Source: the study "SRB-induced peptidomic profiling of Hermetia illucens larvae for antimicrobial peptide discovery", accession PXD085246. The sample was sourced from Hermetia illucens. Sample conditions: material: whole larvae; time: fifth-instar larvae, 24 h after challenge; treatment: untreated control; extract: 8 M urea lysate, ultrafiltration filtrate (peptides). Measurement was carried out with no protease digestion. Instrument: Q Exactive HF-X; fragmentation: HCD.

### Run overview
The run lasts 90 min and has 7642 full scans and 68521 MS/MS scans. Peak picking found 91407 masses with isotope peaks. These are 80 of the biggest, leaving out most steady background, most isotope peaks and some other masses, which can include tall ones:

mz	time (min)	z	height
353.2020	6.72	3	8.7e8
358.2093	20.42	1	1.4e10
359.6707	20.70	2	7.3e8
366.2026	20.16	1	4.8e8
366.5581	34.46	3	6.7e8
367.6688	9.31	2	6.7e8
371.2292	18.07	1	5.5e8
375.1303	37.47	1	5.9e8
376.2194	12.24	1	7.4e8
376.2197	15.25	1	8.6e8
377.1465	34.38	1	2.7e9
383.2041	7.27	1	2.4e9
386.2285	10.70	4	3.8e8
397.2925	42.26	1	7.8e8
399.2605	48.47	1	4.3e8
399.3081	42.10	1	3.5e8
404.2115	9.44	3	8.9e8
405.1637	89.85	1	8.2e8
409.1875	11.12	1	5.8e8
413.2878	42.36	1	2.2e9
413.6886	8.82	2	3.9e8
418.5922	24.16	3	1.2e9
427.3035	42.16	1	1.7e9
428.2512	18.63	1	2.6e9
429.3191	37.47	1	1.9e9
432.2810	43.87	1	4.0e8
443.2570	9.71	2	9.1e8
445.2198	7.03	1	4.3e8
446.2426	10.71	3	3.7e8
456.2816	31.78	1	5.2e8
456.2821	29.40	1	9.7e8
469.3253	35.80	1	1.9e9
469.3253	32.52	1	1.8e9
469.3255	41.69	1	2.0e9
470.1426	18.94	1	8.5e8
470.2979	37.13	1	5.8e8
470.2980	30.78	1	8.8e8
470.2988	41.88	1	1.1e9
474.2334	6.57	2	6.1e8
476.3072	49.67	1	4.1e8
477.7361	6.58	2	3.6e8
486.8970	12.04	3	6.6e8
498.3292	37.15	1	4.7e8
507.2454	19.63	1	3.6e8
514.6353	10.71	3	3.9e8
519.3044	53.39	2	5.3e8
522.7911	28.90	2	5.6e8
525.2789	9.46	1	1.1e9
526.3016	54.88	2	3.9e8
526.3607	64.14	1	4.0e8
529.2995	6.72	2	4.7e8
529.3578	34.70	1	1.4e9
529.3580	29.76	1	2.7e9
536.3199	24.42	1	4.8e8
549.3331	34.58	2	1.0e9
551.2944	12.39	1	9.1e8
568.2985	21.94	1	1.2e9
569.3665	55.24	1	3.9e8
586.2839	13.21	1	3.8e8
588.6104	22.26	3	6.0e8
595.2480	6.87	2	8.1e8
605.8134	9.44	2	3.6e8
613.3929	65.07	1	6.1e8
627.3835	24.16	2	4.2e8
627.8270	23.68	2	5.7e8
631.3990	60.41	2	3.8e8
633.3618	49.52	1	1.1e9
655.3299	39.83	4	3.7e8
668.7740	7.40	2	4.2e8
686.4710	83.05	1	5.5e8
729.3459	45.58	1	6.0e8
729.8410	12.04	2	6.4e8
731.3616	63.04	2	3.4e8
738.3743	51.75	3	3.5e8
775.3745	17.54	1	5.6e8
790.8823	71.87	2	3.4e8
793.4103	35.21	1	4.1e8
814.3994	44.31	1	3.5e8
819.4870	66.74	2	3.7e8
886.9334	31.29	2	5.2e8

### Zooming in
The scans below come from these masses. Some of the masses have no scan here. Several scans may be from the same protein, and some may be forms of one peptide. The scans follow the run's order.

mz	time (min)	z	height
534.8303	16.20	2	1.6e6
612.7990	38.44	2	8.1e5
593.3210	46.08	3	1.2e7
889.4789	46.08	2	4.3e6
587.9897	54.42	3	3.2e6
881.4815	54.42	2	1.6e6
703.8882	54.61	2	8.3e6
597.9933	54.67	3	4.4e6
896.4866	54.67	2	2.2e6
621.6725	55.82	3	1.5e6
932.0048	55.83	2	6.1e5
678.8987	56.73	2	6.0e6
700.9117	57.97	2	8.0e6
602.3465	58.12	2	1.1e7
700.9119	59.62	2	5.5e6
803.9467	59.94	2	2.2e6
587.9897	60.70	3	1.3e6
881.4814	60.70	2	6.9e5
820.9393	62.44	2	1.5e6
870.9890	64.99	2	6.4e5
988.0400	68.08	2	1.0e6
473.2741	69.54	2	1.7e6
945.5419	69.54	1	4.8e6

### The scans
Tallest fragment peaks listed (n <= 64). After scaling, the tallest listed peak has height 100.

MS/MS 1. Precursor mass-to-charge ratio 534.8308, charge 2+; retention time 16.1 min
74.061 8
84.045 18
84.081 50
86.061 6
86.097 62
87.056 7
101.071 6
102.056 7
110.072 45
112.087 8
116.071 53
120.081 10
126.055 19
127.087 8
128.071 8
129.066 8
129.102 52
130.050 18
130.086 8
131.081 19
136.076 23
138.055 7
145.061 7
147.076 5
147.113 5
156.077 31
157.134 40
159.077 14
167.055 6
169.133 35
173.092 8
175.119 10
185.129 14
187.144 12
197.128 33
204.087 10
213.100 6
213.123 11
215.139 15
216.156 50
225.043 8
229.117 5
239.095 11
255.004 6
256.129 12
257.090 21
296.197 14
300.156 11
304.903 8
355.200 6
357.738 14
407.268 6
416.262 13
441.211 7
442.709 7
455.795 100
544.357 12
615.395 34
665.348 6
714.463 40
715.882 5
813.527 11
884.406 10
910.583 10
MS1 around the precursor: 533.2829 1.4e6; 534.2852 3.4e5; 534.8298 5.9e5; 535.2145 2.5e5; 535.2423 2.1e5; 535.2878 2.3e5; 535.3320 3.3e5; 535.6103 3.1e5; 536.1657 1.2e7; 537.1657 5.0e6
Ions assigned: 84.08 = immonium K-NH3 | 112.09 = immonium R-NH3 | 131.08 = a2 | 159.08 = b2 | 175.12 = y1 | 256.13 = b3 | 296.20 = PVV internal | 355.20 = b4 | 357.74 = y7 2+ | 407.27 = y8 2+ | 416.26 = y4 | 455.80 = y9 2+ | 544.36 = y5 | 615.40 = y6 | 714.46 = y7 | 813.53 = y8 | 910.58 = y9
Sequence: SAPVVAKAVAR
Assignment confidence: 0.99
Close rivals: none

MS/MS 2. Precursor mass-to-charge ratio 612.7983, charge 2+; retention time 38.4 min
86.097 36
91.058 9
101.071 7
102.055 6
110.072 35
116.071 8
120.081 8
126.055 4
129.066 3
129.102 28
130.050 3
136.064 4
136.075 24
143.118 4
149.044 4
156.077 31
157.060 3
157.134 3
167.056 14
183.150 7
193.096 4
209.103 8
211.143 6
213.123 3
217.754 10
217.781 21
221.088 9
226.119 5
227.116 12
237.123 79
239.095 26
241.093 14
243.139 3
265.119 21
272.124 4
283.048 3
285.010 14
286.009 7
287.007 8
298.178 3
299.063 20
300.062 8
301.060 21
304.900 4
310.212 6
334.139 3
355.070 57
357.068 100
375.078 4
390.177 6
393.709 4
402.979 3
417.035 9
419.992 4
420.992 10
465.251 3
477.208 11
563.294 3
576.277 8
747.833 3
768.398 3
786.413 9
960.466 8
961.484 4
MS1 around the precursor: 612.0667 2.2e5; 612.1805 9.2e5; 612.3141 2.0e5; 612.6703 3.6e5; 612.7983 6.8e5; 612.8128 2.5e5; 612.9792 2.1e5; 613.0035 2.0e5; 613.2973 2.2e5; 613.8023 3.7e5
Ions assigned: 86.10 = immonium L/I | 110.07 = immonium H | 136.08 = immonium Y | 156.08 = y1 | 209.10 = y2-H2O | 227.12 = y2 | 237.12 = a2 | 265.12 = b2 | 272.12 = SSP internal | 298.18 = SPI internal | 310.21 = PIV internal | 334.14 = b3-H2O | 390.18 = y3 | 393.71 = y7 2+ | 477.21 = y4 | 576.28 = y5 | 768.40 = y7-H2O | 786.41 = y7 | 960.47 = y9
Sequence: TYSSPIVSYAH
Assignment confidence: 0.99
Close rivals: none

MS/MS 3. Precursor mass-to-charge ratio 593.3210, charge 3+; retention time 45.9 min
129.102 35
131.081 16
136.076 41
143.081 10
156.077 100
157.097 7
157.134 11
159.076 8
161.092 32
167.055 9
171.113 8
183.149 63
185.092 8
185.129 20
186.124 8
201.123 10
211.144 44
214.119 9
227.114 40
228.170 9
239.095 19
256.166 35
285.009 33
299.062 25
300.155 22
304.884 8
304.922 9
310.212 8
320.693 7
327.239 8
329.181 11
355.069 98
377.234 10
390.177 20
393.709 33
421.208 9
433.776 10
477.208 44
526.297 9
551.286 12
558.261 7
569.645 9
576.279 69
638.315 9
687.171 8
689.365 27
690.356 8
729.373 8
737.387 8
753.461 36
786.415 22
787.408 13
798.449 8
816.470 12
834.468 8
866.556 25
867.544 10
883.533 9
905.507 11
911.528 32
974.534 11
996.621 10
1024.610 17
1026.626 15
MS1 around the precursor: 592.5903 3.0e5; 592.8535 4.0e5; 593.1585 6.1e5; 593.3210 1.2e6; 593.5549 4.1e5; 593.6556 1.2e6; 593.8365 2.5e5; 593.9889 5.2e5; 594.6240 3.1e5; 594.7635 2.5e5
Ions assigned: 136.08 = immonium Y | 143.08 = b2 | 156.08 = y1 | 227.11 = y2 | 228.17 = a3 | 256.17 = b3 | 310.21 = PIV internal | 390.18 = y3 | 393.71 = y7 2+ | 421.21 = VSYA internal | 477.21 = y4 | 558.26 = y5-H2O | 569.65 = y16 3+ | 576.28 = y5 | 689.37 = y6 | 786.42 = y7 | 816.47 = b8-H2O | 834.47 = b8 | 905.51 = b9 | 974.53 = b10-H2O
Sequence: AAIVKTSYASPIVSYAH
Assignment confidence: 0.99
Close rivals: none

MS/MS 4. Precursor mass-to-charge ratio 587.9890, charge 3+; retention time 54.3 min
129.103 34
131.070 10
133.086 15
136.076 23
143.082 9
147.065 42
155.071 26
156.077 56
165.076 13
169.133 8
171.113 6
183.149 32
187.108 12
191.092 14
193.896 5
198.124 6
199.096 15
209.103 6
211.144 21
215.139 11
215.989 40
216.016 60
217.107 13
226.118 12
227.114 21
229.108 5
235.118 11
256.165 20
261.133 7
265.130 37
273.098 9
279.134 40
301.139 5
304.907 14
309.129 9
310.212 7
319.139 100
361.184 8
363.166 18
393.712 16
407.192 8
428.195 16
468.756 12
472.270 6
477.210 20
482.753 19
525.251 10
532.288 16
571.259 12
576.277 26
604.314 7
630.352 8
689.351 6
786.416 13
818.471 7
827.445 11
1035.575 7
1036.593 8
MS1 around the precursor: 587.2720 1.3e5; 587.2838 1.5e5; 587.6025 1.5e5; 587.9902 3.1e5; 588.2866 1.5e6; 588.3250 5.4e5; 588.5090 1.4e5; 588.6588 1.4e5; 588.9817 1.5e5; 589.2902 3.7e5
Ions assigned: 136.08 = immonium Y | 143.08 = b2 | 156.08 = y1 | 209.10 = y2-H2O | 227.11 = y2 | 256.17 = b3 | 310.21 = PIV internal | 393.71 = y7 2+ | 407.19 = TSFA internal | 477.21 = y4 | 576.28 = y5 | 786.42 = y7 | 818.47 = b8
Sequence: AAIVKTSFASPIVSYAH
Assignment confidence: 0.99
Close rivals: none

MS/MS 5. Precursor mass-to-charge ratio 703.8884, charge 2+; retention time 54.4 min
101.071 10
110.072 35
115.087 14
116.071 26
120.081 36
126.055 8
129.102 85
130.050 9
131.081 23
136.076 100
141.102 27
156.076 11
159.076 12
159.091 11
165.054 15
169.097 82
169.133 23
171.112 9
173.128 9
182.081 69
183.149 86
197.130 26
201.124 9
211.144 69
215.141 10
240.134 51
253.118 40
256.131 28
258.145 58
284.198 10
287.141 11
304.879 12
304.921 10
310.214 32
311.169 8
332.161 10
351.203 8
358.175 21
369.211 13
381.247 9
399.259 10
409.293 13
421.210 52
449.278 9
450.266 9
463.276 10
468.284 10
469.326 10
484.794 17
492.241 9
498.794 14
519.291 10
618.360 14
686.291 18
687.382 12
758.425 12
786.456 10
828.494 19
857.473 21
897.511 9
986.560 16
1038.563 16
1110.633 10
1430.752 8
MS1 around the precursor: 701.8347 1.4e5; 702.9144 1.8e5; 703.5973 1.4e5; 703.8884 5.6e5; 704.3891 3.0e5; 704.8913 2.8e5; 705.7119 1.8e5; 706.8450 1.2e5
Ions assigned: 120.08 = immonium F | 131.08 = a2 | 136.08 = immonium Y | 159.08 = b2 | 182.08 = y1 | 240.13 = APA internal | 253.12 = y2 | 256.13 = b3 | 284.20 = IVA internal | 310.21 = PIV internal | 311.17 = APAA internal | 351.20 = b4-H2O | 369.21 = b4 | 381.25 = APIV internal | 421.21 = y4 | 450.27 = b5-H2O | 468.28 = b5 | 492.24 = y5 | 897.51 = b9-H2O | 986.56 = b10 | 1038.56 = y10
Sequence: SAPIVAKTFAPAAY
Assignment confidence: 0.99
Close rivals: none

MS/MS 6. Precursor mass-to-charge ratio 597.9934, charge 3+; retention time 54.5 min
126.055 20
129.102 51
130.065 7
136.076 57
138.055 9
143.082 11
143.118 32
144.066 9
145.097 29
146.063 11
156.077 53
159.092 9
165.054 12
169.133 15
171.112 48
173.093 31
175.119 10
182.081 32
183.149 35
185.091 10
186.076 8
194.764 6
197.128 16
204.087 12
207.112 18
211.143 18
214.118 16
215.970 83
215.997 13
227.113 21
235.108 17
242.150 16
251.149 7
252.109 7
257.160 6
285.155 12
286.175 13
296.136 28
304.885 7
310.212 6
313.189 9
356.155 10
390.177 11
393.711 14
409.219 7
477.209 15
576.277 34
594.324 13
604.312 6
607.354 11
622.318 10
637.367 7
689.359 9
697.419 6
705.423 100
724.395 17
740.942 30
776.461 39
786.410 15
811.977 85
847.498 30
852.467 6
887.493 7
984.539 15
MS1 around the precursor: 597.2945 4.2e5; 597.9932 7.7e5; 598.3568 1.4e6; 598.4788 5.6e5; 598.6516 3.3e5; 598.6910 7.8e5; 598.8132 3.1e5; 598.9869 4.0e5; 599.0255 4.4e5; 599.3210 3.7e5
Ions assigned: 136.08 = immonium Y | 145.10 = a2 | 156.08 = y1 | 173.09 = b2 | 227.11 = y2 | 286.18 = b3 | 310.21 = PIV internal | 390.18 = y3 | 393.71 = y7 2+ | 477.21 = y4 | 576.28 = y5 | 689.36 = y6 | 786.41 = y7
Sequence: TAIVKTSFASPIVSYAH
Assignment confidence: 0.99
Close rivals: none

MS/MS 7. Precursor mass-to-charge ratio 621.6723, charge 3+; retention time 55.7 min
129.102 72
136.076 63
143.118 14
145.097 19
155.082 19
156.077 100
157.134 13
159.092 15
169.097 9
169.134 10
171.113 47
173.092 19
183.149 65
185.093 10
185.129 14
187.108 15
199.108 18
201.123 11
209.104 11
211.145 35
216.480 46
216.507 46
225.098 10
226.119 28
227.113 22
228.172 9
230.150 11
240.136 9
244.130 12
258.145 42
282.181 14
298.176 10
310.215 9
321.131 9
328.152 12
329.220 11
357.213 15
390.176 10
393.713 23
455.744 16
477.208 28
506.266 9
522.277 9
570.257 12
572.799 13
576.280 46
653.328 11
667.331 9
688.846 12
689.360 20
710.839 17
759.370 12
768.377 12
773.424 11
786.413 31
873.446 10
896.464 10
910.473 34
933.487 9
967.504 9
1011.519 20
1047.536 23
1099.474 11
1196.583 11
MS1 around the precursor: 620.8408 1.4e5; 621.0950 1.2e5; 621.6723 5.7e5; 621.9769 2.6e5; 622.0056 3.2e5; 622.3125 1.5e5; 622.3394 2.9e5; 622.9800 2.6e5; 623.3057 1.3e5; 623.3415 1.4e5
Against scan 6, the neutral mass is about 71.04 Da heavier. The peaks in common include that scan's y1, y2, y3, y4, y5, y6, y7 and y7 2+. Moved by the same mass: that scan's b2 to 244.13 (b3 here), b3 to 357.21 (b4 here).
Ions assigned: 136.08 = immonium Y | 145.10 = a2 | 155.08 = b2-H2O | 156.08 = y1 | 173.09 = b2 | 209.10 = y2-H2O | 226.12 = b3-H2O | 227.11 = y2 | 244.13 = b3 | 298.18 = SPI internal | 310.22 = PIV internal | 329.22 = a4 | 357.21 = b4 | 390.18 = y3 | 393.71 = y7 2+ | 477.21 = y4 | 576.28 = y5 | 689.36 = y6 | 786.41 = y7 | 873.45 = y8
Sequence: ATAIVKTSFASPIVSYAH
Assignment confidence: 0.99
Close rivals: none

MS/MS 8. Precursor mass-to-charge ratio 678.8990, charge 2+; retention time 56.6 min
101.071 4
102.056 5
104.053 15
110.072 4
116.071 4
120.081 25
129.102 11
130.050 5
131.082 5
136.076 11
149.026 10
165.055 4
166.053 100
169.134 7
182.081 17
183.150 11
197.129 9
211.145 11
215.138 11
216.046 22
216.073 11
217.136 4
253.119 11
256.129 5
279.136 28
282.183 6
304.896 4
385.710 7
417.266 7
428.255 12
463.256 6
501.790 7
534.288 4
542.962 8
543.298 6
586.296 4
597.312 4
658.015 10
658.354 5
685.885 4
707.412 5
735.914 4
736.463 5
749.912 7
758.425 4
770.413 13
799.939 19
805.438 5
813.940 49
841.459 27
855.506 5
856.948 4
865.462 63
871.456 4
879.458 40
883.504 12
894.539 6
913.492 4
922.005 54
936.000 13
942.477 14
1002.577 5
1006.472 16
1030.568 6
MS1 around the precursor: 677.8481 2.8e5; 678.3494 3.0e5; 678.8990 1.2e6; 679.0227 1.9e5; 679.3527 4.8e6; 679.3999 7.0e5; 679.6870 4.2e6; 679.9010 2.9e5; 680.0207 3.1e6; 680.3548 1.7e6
Ions assigned: 131.08 = a2 | 136.08 = immonium Y | 182.08 = y1 | 253.12 = y2 | 256.13 = b3 | 463.26 = y4 | 534.29 = y5 | 707.41 = b8-NH3 | 894.54 = b10
Sequence: SAPVVAKAVAPLAY
Assignment confidence: 0.90
Close rivals: none

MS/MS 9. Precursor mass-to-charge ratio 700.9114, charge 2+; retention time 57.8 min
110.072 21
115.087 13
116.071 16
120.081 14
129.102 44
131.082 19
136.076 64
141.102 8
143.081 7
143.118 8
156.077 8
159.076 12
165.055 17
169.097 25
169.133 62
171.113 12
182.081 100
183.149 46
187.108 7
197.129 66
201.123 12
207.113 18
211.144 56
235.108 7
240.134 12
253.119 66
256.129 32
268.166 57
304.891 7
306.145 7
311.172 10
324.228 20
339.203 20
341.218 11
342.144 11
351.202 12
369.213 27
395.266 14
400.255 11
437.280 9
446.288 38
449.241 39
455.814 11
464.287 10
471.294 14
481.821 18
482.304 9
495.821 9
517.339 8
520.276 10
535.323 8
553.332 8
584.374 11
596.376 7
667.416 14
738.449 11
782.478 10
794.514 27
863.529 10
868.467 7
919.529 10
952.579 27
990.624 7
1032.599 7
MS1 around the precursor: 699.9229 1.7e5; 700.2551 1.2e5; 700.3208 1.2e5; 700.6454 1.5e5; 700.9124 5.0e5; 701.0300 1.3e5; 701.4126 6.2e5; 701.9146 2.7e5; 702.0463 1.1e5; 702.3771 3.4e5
Ions assigned: 131.08 = a2 | 136.08 = immonium Y | 159.08 = b2 | 182.08 = y1 | 235.11 = y2-H2O | 253.12 = y2 | 256.13 = b3 | 268.17 = VAP internal | 324.23 = PLI internal | 339.20 = APVA internal | 341.22 = b7 2+ | 351.20 = b4-H2O | 369.21 = b4 | 395.27 = APLI internal | 400.26 = AKTV internal | 449.24 = y4 | 464.29 = b5-H2O | 482.30 = b5 | 520.28 = y5 | 535.32 = b6-H2O | 553.33 = b6 | 782.48 = b8 | 863.53 = b9-H2O | 919.53 = y9 | 952.58 = b10 | 1032.60 = y10
Sequence: SAPLIAKTVAPVAY
Assignment confidence: 0.99
Close rivals: none

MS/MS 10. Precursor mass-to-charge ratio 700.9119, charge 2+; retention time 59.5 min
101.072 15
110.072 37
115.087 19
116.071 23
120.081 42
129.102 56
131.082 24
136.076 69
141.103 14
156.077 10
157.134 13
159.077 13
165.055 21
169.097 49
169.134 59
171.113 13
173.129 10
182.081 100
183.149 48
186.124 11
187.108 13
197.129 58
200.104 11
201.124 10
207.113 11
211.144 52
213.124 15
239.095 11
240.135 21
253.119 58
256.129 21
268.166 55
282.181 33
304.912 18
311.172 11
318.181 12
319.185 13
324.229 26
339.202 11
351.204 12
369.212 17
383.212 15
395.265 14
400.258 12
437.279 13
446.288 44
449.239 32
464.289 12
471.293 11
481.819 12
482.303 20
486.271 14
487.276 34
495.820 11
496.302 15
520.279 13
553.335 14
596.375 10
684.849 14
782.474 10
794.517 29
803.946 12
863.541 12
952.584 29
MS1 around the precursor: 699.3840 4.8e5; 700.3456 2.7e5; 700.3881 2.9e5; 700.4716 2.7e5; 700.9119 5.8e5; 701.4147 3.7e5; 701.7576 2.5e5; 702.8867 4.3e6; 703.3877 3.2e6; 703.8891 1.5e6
The same precursor as scan 9, but 2 min later. Shared peaks include that scan's b5, b6, b8, b10, y1, y2, y4 and y5.
Ions assigned: 131.08 = a2 | 136.08 = immonium Y | 159.08 = b2 | 182.08 = y1 | 253.12 = y2 | 256.13 = b3 | 268.17 = VAP internal | 282.18 = APL internal | 324.23 = PLI internal | 339.20 = APVA internal | 351.20 = b4-H2O | 369.21 = b4 | 395.27 = APLI internal | 400.26 = AKTV internal | 449.24 = y4 | 464.29 = b5-H2O | 482.30 = b5 | 520.28 = y5 | 553.34 = b6 | 782.47 = b8 | 863.54 = b9-H2O | 952.58 = b10
Sequence: SAPLIAKTVAPVAY
Assignment confidence: 0.99
Close rivals: none

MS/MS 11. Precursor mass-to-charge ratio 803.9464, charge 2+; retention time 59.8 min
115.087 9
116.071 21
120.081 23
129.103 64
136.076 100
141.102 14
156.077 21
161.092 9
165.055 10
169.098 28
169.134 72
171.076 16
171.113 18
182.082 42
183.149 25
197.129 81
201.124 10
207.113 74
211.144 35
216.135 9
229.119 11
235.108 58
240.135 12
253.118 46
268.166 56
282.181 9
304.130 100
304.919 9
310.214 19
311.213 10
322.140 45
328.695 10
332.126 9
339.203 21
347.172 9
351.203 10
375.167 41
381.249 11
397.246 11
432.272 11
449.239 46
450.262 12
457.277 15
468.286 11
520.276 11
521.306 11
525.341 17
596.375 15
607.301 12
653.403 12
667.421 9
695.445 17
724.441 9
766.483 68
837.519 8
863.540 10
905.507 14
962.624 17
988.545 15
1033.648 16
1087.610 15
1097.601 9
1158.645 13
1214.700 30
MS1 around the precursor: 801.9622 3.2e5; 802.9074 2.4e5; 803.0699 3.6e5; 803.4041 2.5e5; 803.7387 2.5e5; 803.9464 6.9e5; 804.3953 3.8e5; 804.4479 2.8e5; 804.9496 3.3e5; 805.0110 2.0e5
Ions assigned: 136.08 = immonium Y | 182.08 = y1 | 207.11 = a2 | 235.11 = b2 | 253.12 = y2 | 268.17 = PVA internal | 282.18 = APL internal | 304.13 = b3-H2O | 310.21 = PLV internal | 322.14 = b3 | 375.17 = b4-H2O | 381.25 = APLV internal | 449.24 = y4 | 905.51 = y9 | 1158.65 = b12 | 1214.70 = y12
Sequence: AYSAPLVAKAVSPVAY
Assignment confidence: 0.90
Close rivals: none

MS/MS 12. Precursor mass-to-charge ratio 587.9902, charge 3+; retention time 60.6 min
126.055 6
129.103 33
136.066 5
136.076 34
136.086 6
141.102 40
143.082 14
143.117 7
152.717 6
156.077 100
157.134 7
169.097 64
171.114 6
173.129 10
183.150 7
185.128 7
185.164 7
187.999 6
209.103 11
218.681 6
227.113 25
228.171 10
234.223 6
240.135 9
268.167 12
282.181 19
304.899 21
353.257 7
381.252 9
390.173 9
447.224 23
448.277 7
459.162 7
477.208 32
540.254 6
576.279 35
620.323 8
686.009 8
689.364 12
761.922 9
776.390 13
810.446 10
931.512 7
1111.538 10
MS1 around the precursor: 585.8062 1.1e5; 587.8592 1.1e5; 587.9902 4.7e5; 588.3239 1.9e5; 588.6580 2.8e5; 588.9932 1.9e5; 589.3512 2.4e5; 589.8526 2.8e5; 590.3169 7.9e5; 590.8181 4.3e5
The same precursor as scan 4, but 6 min later. Recurring here: that scan's b2, y1, y2, y4 and y5.
Ions assigned: 136.08 = immonium Y | 143.08 = b2 | 156.08 = y1 | 157.13 = AI-CO internal | 185.13 = AI internal | 209.10 = y2-H2O | 227.11 = y2 | 228.17 = a3 | 390.17 = y3 | 477.21 = y4 | 576.28 = y5 | 689.36 = y6 | 810.45 = y15 2+
Sequence: AAIVKTSFASPIVSYAH
Assignment confidence: 0.90
Close rivals: none

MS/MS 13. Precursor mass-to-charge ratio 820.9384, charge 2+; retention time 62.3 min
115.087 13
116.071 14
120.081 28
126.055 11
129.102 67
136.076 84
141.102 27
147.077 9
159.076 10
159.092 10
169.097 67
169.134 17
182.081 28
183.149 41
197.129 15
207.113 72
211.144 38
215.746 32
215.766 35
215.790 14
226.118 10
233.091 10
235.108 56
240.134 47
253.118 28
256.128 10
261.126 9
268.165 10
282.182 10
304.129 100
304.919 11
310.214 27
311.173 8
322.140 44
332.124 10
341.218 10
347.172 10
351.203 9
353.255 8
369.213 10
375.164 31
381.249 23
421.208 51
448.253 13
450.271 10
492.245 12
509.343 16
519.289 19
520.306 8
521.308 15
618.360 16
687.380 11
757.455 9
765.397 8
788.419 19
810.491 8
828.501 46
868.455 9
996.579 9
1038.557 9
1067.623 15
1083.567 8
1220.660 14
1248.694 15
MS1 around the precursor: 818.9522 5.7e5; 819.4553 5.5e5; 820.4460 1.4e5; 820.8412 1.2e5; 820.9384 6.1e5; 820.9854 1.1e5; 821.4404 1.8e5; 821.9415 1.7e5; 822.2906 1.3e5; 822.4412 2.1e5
Compared with scan 5, the neutral mass is about 234.10 Da heavier. The peaks in common include scan 5's y1, y2, y4, y5 and y10. Shifted by that mass: scan 5's b10 to 1220.66 (b12 here).
Ions assigned: 120.08 = immonium F | 136.08 = immonium Y | 182.08 = y1 | 207.11 = a2 | 235.11 = b2 | 240.13 = APA internal | 253.12 = y2 | 256.13 = SAP internal | 282.18 = API internal | 304.13 = b3-H2O | 310.21 = PIV internal | 311.17 = APAA internal | 322.14 = b3 | 369.21 = SAPI internal | 375.16 = b4-H2O | 381.25 = APIV internal | 421.21 = y4 | 448.25 = AKTF internal | 492.25 = y5 | 509.34 = PIVAK internal | 868.46 = y8 | 1038.56 = y10 | 1220.66 = b12 | 1248.69 = y12
Sequence: AYSAPIVAKTFAPAAY
Assignment confidence: 0.99
Close rivals: none

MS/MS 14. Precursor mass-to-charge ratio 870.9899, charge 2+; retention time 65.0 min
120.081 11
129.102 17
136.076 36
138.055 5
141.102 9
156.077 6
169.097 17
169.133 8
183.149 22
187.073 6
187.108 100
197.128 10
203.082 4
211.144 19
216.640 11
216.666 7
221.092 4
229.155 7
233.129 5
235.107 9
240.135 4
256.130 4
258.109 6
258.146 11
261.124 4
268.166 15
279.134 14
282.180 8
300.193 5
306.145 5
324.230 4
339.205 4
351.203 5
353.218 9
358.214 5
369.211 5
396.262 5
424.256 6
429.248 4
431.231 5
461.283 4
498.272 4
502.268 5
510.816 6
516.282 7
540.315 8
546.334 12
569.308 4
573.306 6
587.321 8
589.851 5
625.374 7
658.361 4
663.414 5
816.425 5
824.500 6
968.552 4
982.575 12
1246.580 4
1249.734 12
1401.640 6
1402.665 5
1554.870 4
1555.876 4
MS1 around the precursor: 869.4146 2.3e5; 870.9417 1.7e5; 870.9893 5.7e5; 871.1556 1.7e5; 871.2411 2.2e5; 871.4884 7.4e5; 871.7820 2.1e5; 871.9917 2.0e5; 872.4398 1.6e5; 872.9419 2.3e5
Ions assigned: 120.08 = immonium F | 136.08 = immonium Y | 169.10 = y2-H2O | 169.13 = PV-CO internal | 183.15 = PL-CO internal | 187.11 = y2 | 197.13 = PV internal | 211.14 = PL internal | 235.11 = AY internal | 240.14 = y3-H2O | 256.13 = b3 | 258.15 = y3 | 268.17 = PVA internal | 282.18 = APL internal | 306.15 = AYA internal | 339.21 = APVA internal | 351.20 = b4-H2O | 358.21 = PLF internal | 369.21 = b4 | 396.26 = AKPV internal | 429.25 = APLF internal | 431.23 = PVAY internal | 498.27 = b5-H2O | 502.27 = PVAYA internal | 516.28 = b5 | 540.32 = b11 2+ | 569.31 = b6-H2O | 573.31 = PVAYAA internal | 587.32 = b6 | 589.85 = b12 2+ | 625.37 = b13 2+ | 982.58 = b10 | 1249.73 = b13 | 1554.87 = b16 | 1555.88 = b16 13C
Sequence: SAPLFAKPVAPVAYAAPA
Assignment confidence: 0.99
Close rivals: none

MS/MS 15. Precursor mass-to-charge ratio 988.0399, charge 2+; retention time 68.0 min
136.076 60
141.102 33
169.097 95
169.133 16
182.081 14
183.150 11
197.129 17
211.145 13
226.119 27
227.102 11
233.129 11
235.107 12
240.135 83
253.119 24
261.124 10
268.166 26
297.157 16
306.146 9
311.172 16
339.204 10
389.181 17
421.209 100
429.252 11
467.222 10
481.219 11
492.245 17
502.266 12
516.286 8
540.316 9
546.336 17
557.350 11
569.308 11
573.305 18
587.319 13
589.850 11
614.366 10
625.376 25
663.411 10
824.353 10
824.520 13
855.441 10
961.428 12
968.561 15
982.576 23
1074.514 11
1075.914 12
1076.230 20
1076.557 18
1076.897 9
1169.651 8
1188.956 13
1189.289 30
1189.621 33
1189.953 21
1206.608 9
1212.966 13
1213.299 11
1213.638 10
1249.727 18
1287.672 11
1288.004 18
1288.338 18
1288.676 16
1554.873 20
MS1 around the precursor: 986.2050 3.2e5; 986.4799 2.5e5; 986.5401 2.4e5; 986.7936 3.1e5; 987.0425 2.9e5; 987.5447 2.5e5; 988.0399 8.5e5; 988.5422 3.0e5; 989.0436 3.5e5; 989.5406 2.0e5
Compared with scan 14, this peptide measures about 234.10 Da heavier. Shared peaks include that scan's b5, b6, b10, b11 2+, b12 2+, b13 and b16. Shifted by that mass: scan 14's y2 to 421.21 (y4 here), y3 to 492.25 (y5 here).
Ions assigned: 136.08 = immonium Y | 182.08 = y1 | 235.11 = y2-H2O | 240.14 = AAP internal | 253.12 = y2 | 268.17 = PVA internal | 306.15 = y3-H2O | 311.17 = AAPA internal | 339.20 = APVA internal | 421.21 = y4 | 429.25 = APLF internal | 492.25 = y5 | 502.27 = PVAYA internal | 516.29 = b5 | 540.32 = b11 2+ | 569.31 = b6-H2O | 573.31 = PVAYAA internal | 587.32 = b6 | 589.85 = b12 2+ | 982.58 = b10 | 1249.73 = b13 | 1554.87 = b16
Sequence: SAPLFAKPVAPVAYAAPAAY
Assignment confidence: 0.99
Close rivals: none

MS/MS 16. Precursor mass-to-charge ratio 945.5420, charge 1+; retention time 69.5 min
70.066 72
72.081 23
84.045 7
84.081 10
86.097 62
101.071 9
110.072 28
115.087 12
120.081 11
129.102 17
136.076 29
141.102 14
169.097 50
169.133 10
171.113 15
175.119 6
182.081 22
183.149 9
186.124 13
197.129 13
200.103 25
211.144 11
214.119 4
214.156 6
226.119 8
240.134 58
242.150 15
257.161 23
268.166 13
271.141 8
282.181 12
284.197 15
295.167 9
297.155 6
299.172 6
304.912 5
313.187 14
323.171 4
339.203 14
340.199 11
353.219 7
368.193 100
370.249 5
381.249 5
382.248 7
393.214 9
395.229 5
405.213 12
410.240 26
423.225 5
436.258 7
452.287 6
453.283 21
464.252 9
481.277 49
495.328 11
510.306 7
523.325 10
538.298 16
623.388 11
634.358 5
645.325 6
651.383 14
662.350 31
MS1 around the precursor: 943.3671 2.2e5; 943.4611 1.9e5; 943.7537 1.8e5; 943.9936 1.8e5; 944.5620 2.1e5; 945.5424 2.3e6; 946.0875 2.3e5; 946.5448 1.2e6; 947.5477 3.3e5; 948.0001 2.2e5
Ions assigned: 70.07 = immonium P | 84.05 = immonium Q-NH3 | 86.10 = immonium L/I | 101.07 = immonium Q | 136.08 = immonium Y | 171.11 = b2 | 182.08 = y1 | 240.13 = PAA internal | 271.14 = AAQ internal | 282.18 = LPA internal | 284.20 = b3 | 295.17 = y2 | 313.19 = AQL internal | 353.22 = LPAA internal | 368.19 = PAAQ internal | 381.25 = b4 | 405.21 = y3-H2O | 423.23 = y3 | 452.29 = b5 | 481.28 = PAAQL internal | 495.33 = a6 | 523.33 = b6 | 623.39 = a7 | 634.36 = b7-NH3 | 645.33 = y6-NH3 | 651.38 = b7 | 662.35 = y6
Sequence: GLLPAAQLY
Assignment confidence: 0.99
Close rivals: none

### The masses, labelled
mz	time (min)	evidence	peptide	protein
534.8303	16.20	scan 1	SAPVVAKAVAR	a variant or close relative of Cuticle protein (A0A7R8YT47)
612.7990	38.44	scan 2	TYSSPIVSYAH	a variant or close relative of Cuticle protein (A0A7R8YT47)
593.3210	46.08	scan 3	AAIVKTSYASPIVSYAH	a variant or close relative of Cuticle protein (A0A7R8YT47)
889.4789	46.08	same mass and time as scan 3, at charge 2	AAIVKTSYASPIVSYAH	a variant or close relative of Cuticle protein (A0A7R8YT47)
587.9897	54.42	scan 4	AAIVKTSFASPIVSYAH	a variant or close relative of Cuticle protein (A0A7R8YT47)
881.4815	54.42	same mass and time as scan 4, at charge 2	AAIVKTSFASPIVSYAH	a variant or close relative of Cuticle protein (A0A7R8YT47)
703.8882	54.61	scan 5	SAPIVAKTFAPAAY	a variant or close relative of Cuticle protein (A0A7R8YT47)
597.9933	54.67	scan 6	TAIVKTSFASPIVSYAH	a variant or close relative of Cuticle protein (A0A7R8YT47)
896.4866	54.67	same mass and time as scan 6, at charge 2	TAIVKTSFASPIVSYAH	a variant or close relative of Cuticle protein (A0A7R8YT47)
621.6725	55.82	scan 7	ATAIVKTSFASPIVSYAH	a variant or close relative of Cuticle protein (A0A7R8YT47)
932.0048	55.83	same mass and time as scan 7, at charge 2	ATAIVKTSFASPIVSYAH	a variant or close relative of Cuticle protein (A0A7R8YT47)
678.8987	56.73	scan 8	SAPVVAKAVAPLAY	a variant or close relative of Cuticle protein (A0A7R8YT47)
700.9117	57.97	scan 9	SAPLIAKTVAPVAY	a variant or close relative of Cuticle protein (A0A7R8YT47)
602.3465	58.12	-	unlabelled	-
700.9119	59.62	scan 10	SAPLIAKTVAPVAY	a variant or close relative of Cuticle protein (A0A7R8YT47)
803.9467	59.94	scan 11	AYSAPLVAKAVSPVAY	a variant or close relative of Cuticle protein (A0A7R8YT47)
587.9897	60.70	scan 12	AAIVKTSFASPIVSYAH	a variant or close relative of Cuticle protein (A0A7R8YT47)
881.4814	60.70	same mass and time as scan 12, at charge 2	AAIVKTSFASPIVSYAH	a variant or close relative of Cuticle protein (A0A7R8YT47)
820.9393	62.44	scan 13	AYSAPIVAKTFAPAAY	a variant or close relative of Cuticle protein (A0A7R8YT47)
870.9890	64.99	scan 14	SAPLFAKPVAPVAYAAPA	a variant or close relative of Cuticle protein (A0A7R8YT47)
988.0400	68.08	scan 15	SAPLFAKPVAPVAYAAPAAY	a variant or close relative of Cuticle protein (A0A7R8YT47)
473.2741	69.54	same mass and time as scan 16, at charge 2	GLLPAAQLY	a variant or close relative of Cuticle protein (A0A7R8YT47)
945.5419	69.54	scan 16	GLLPAAQLY	a variant or close relative of Cuticle protein (A0A7R8YT47)

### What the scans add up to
- Scans 1, 2, 3, 4, 5, 6, 7, 8, 9, 10, 11, 12, 13, 14, 15 and 16: 14 peptides of Cuticle protein (HERILL_LOCUS7065, A0A7R8YT47) or of its close relatives.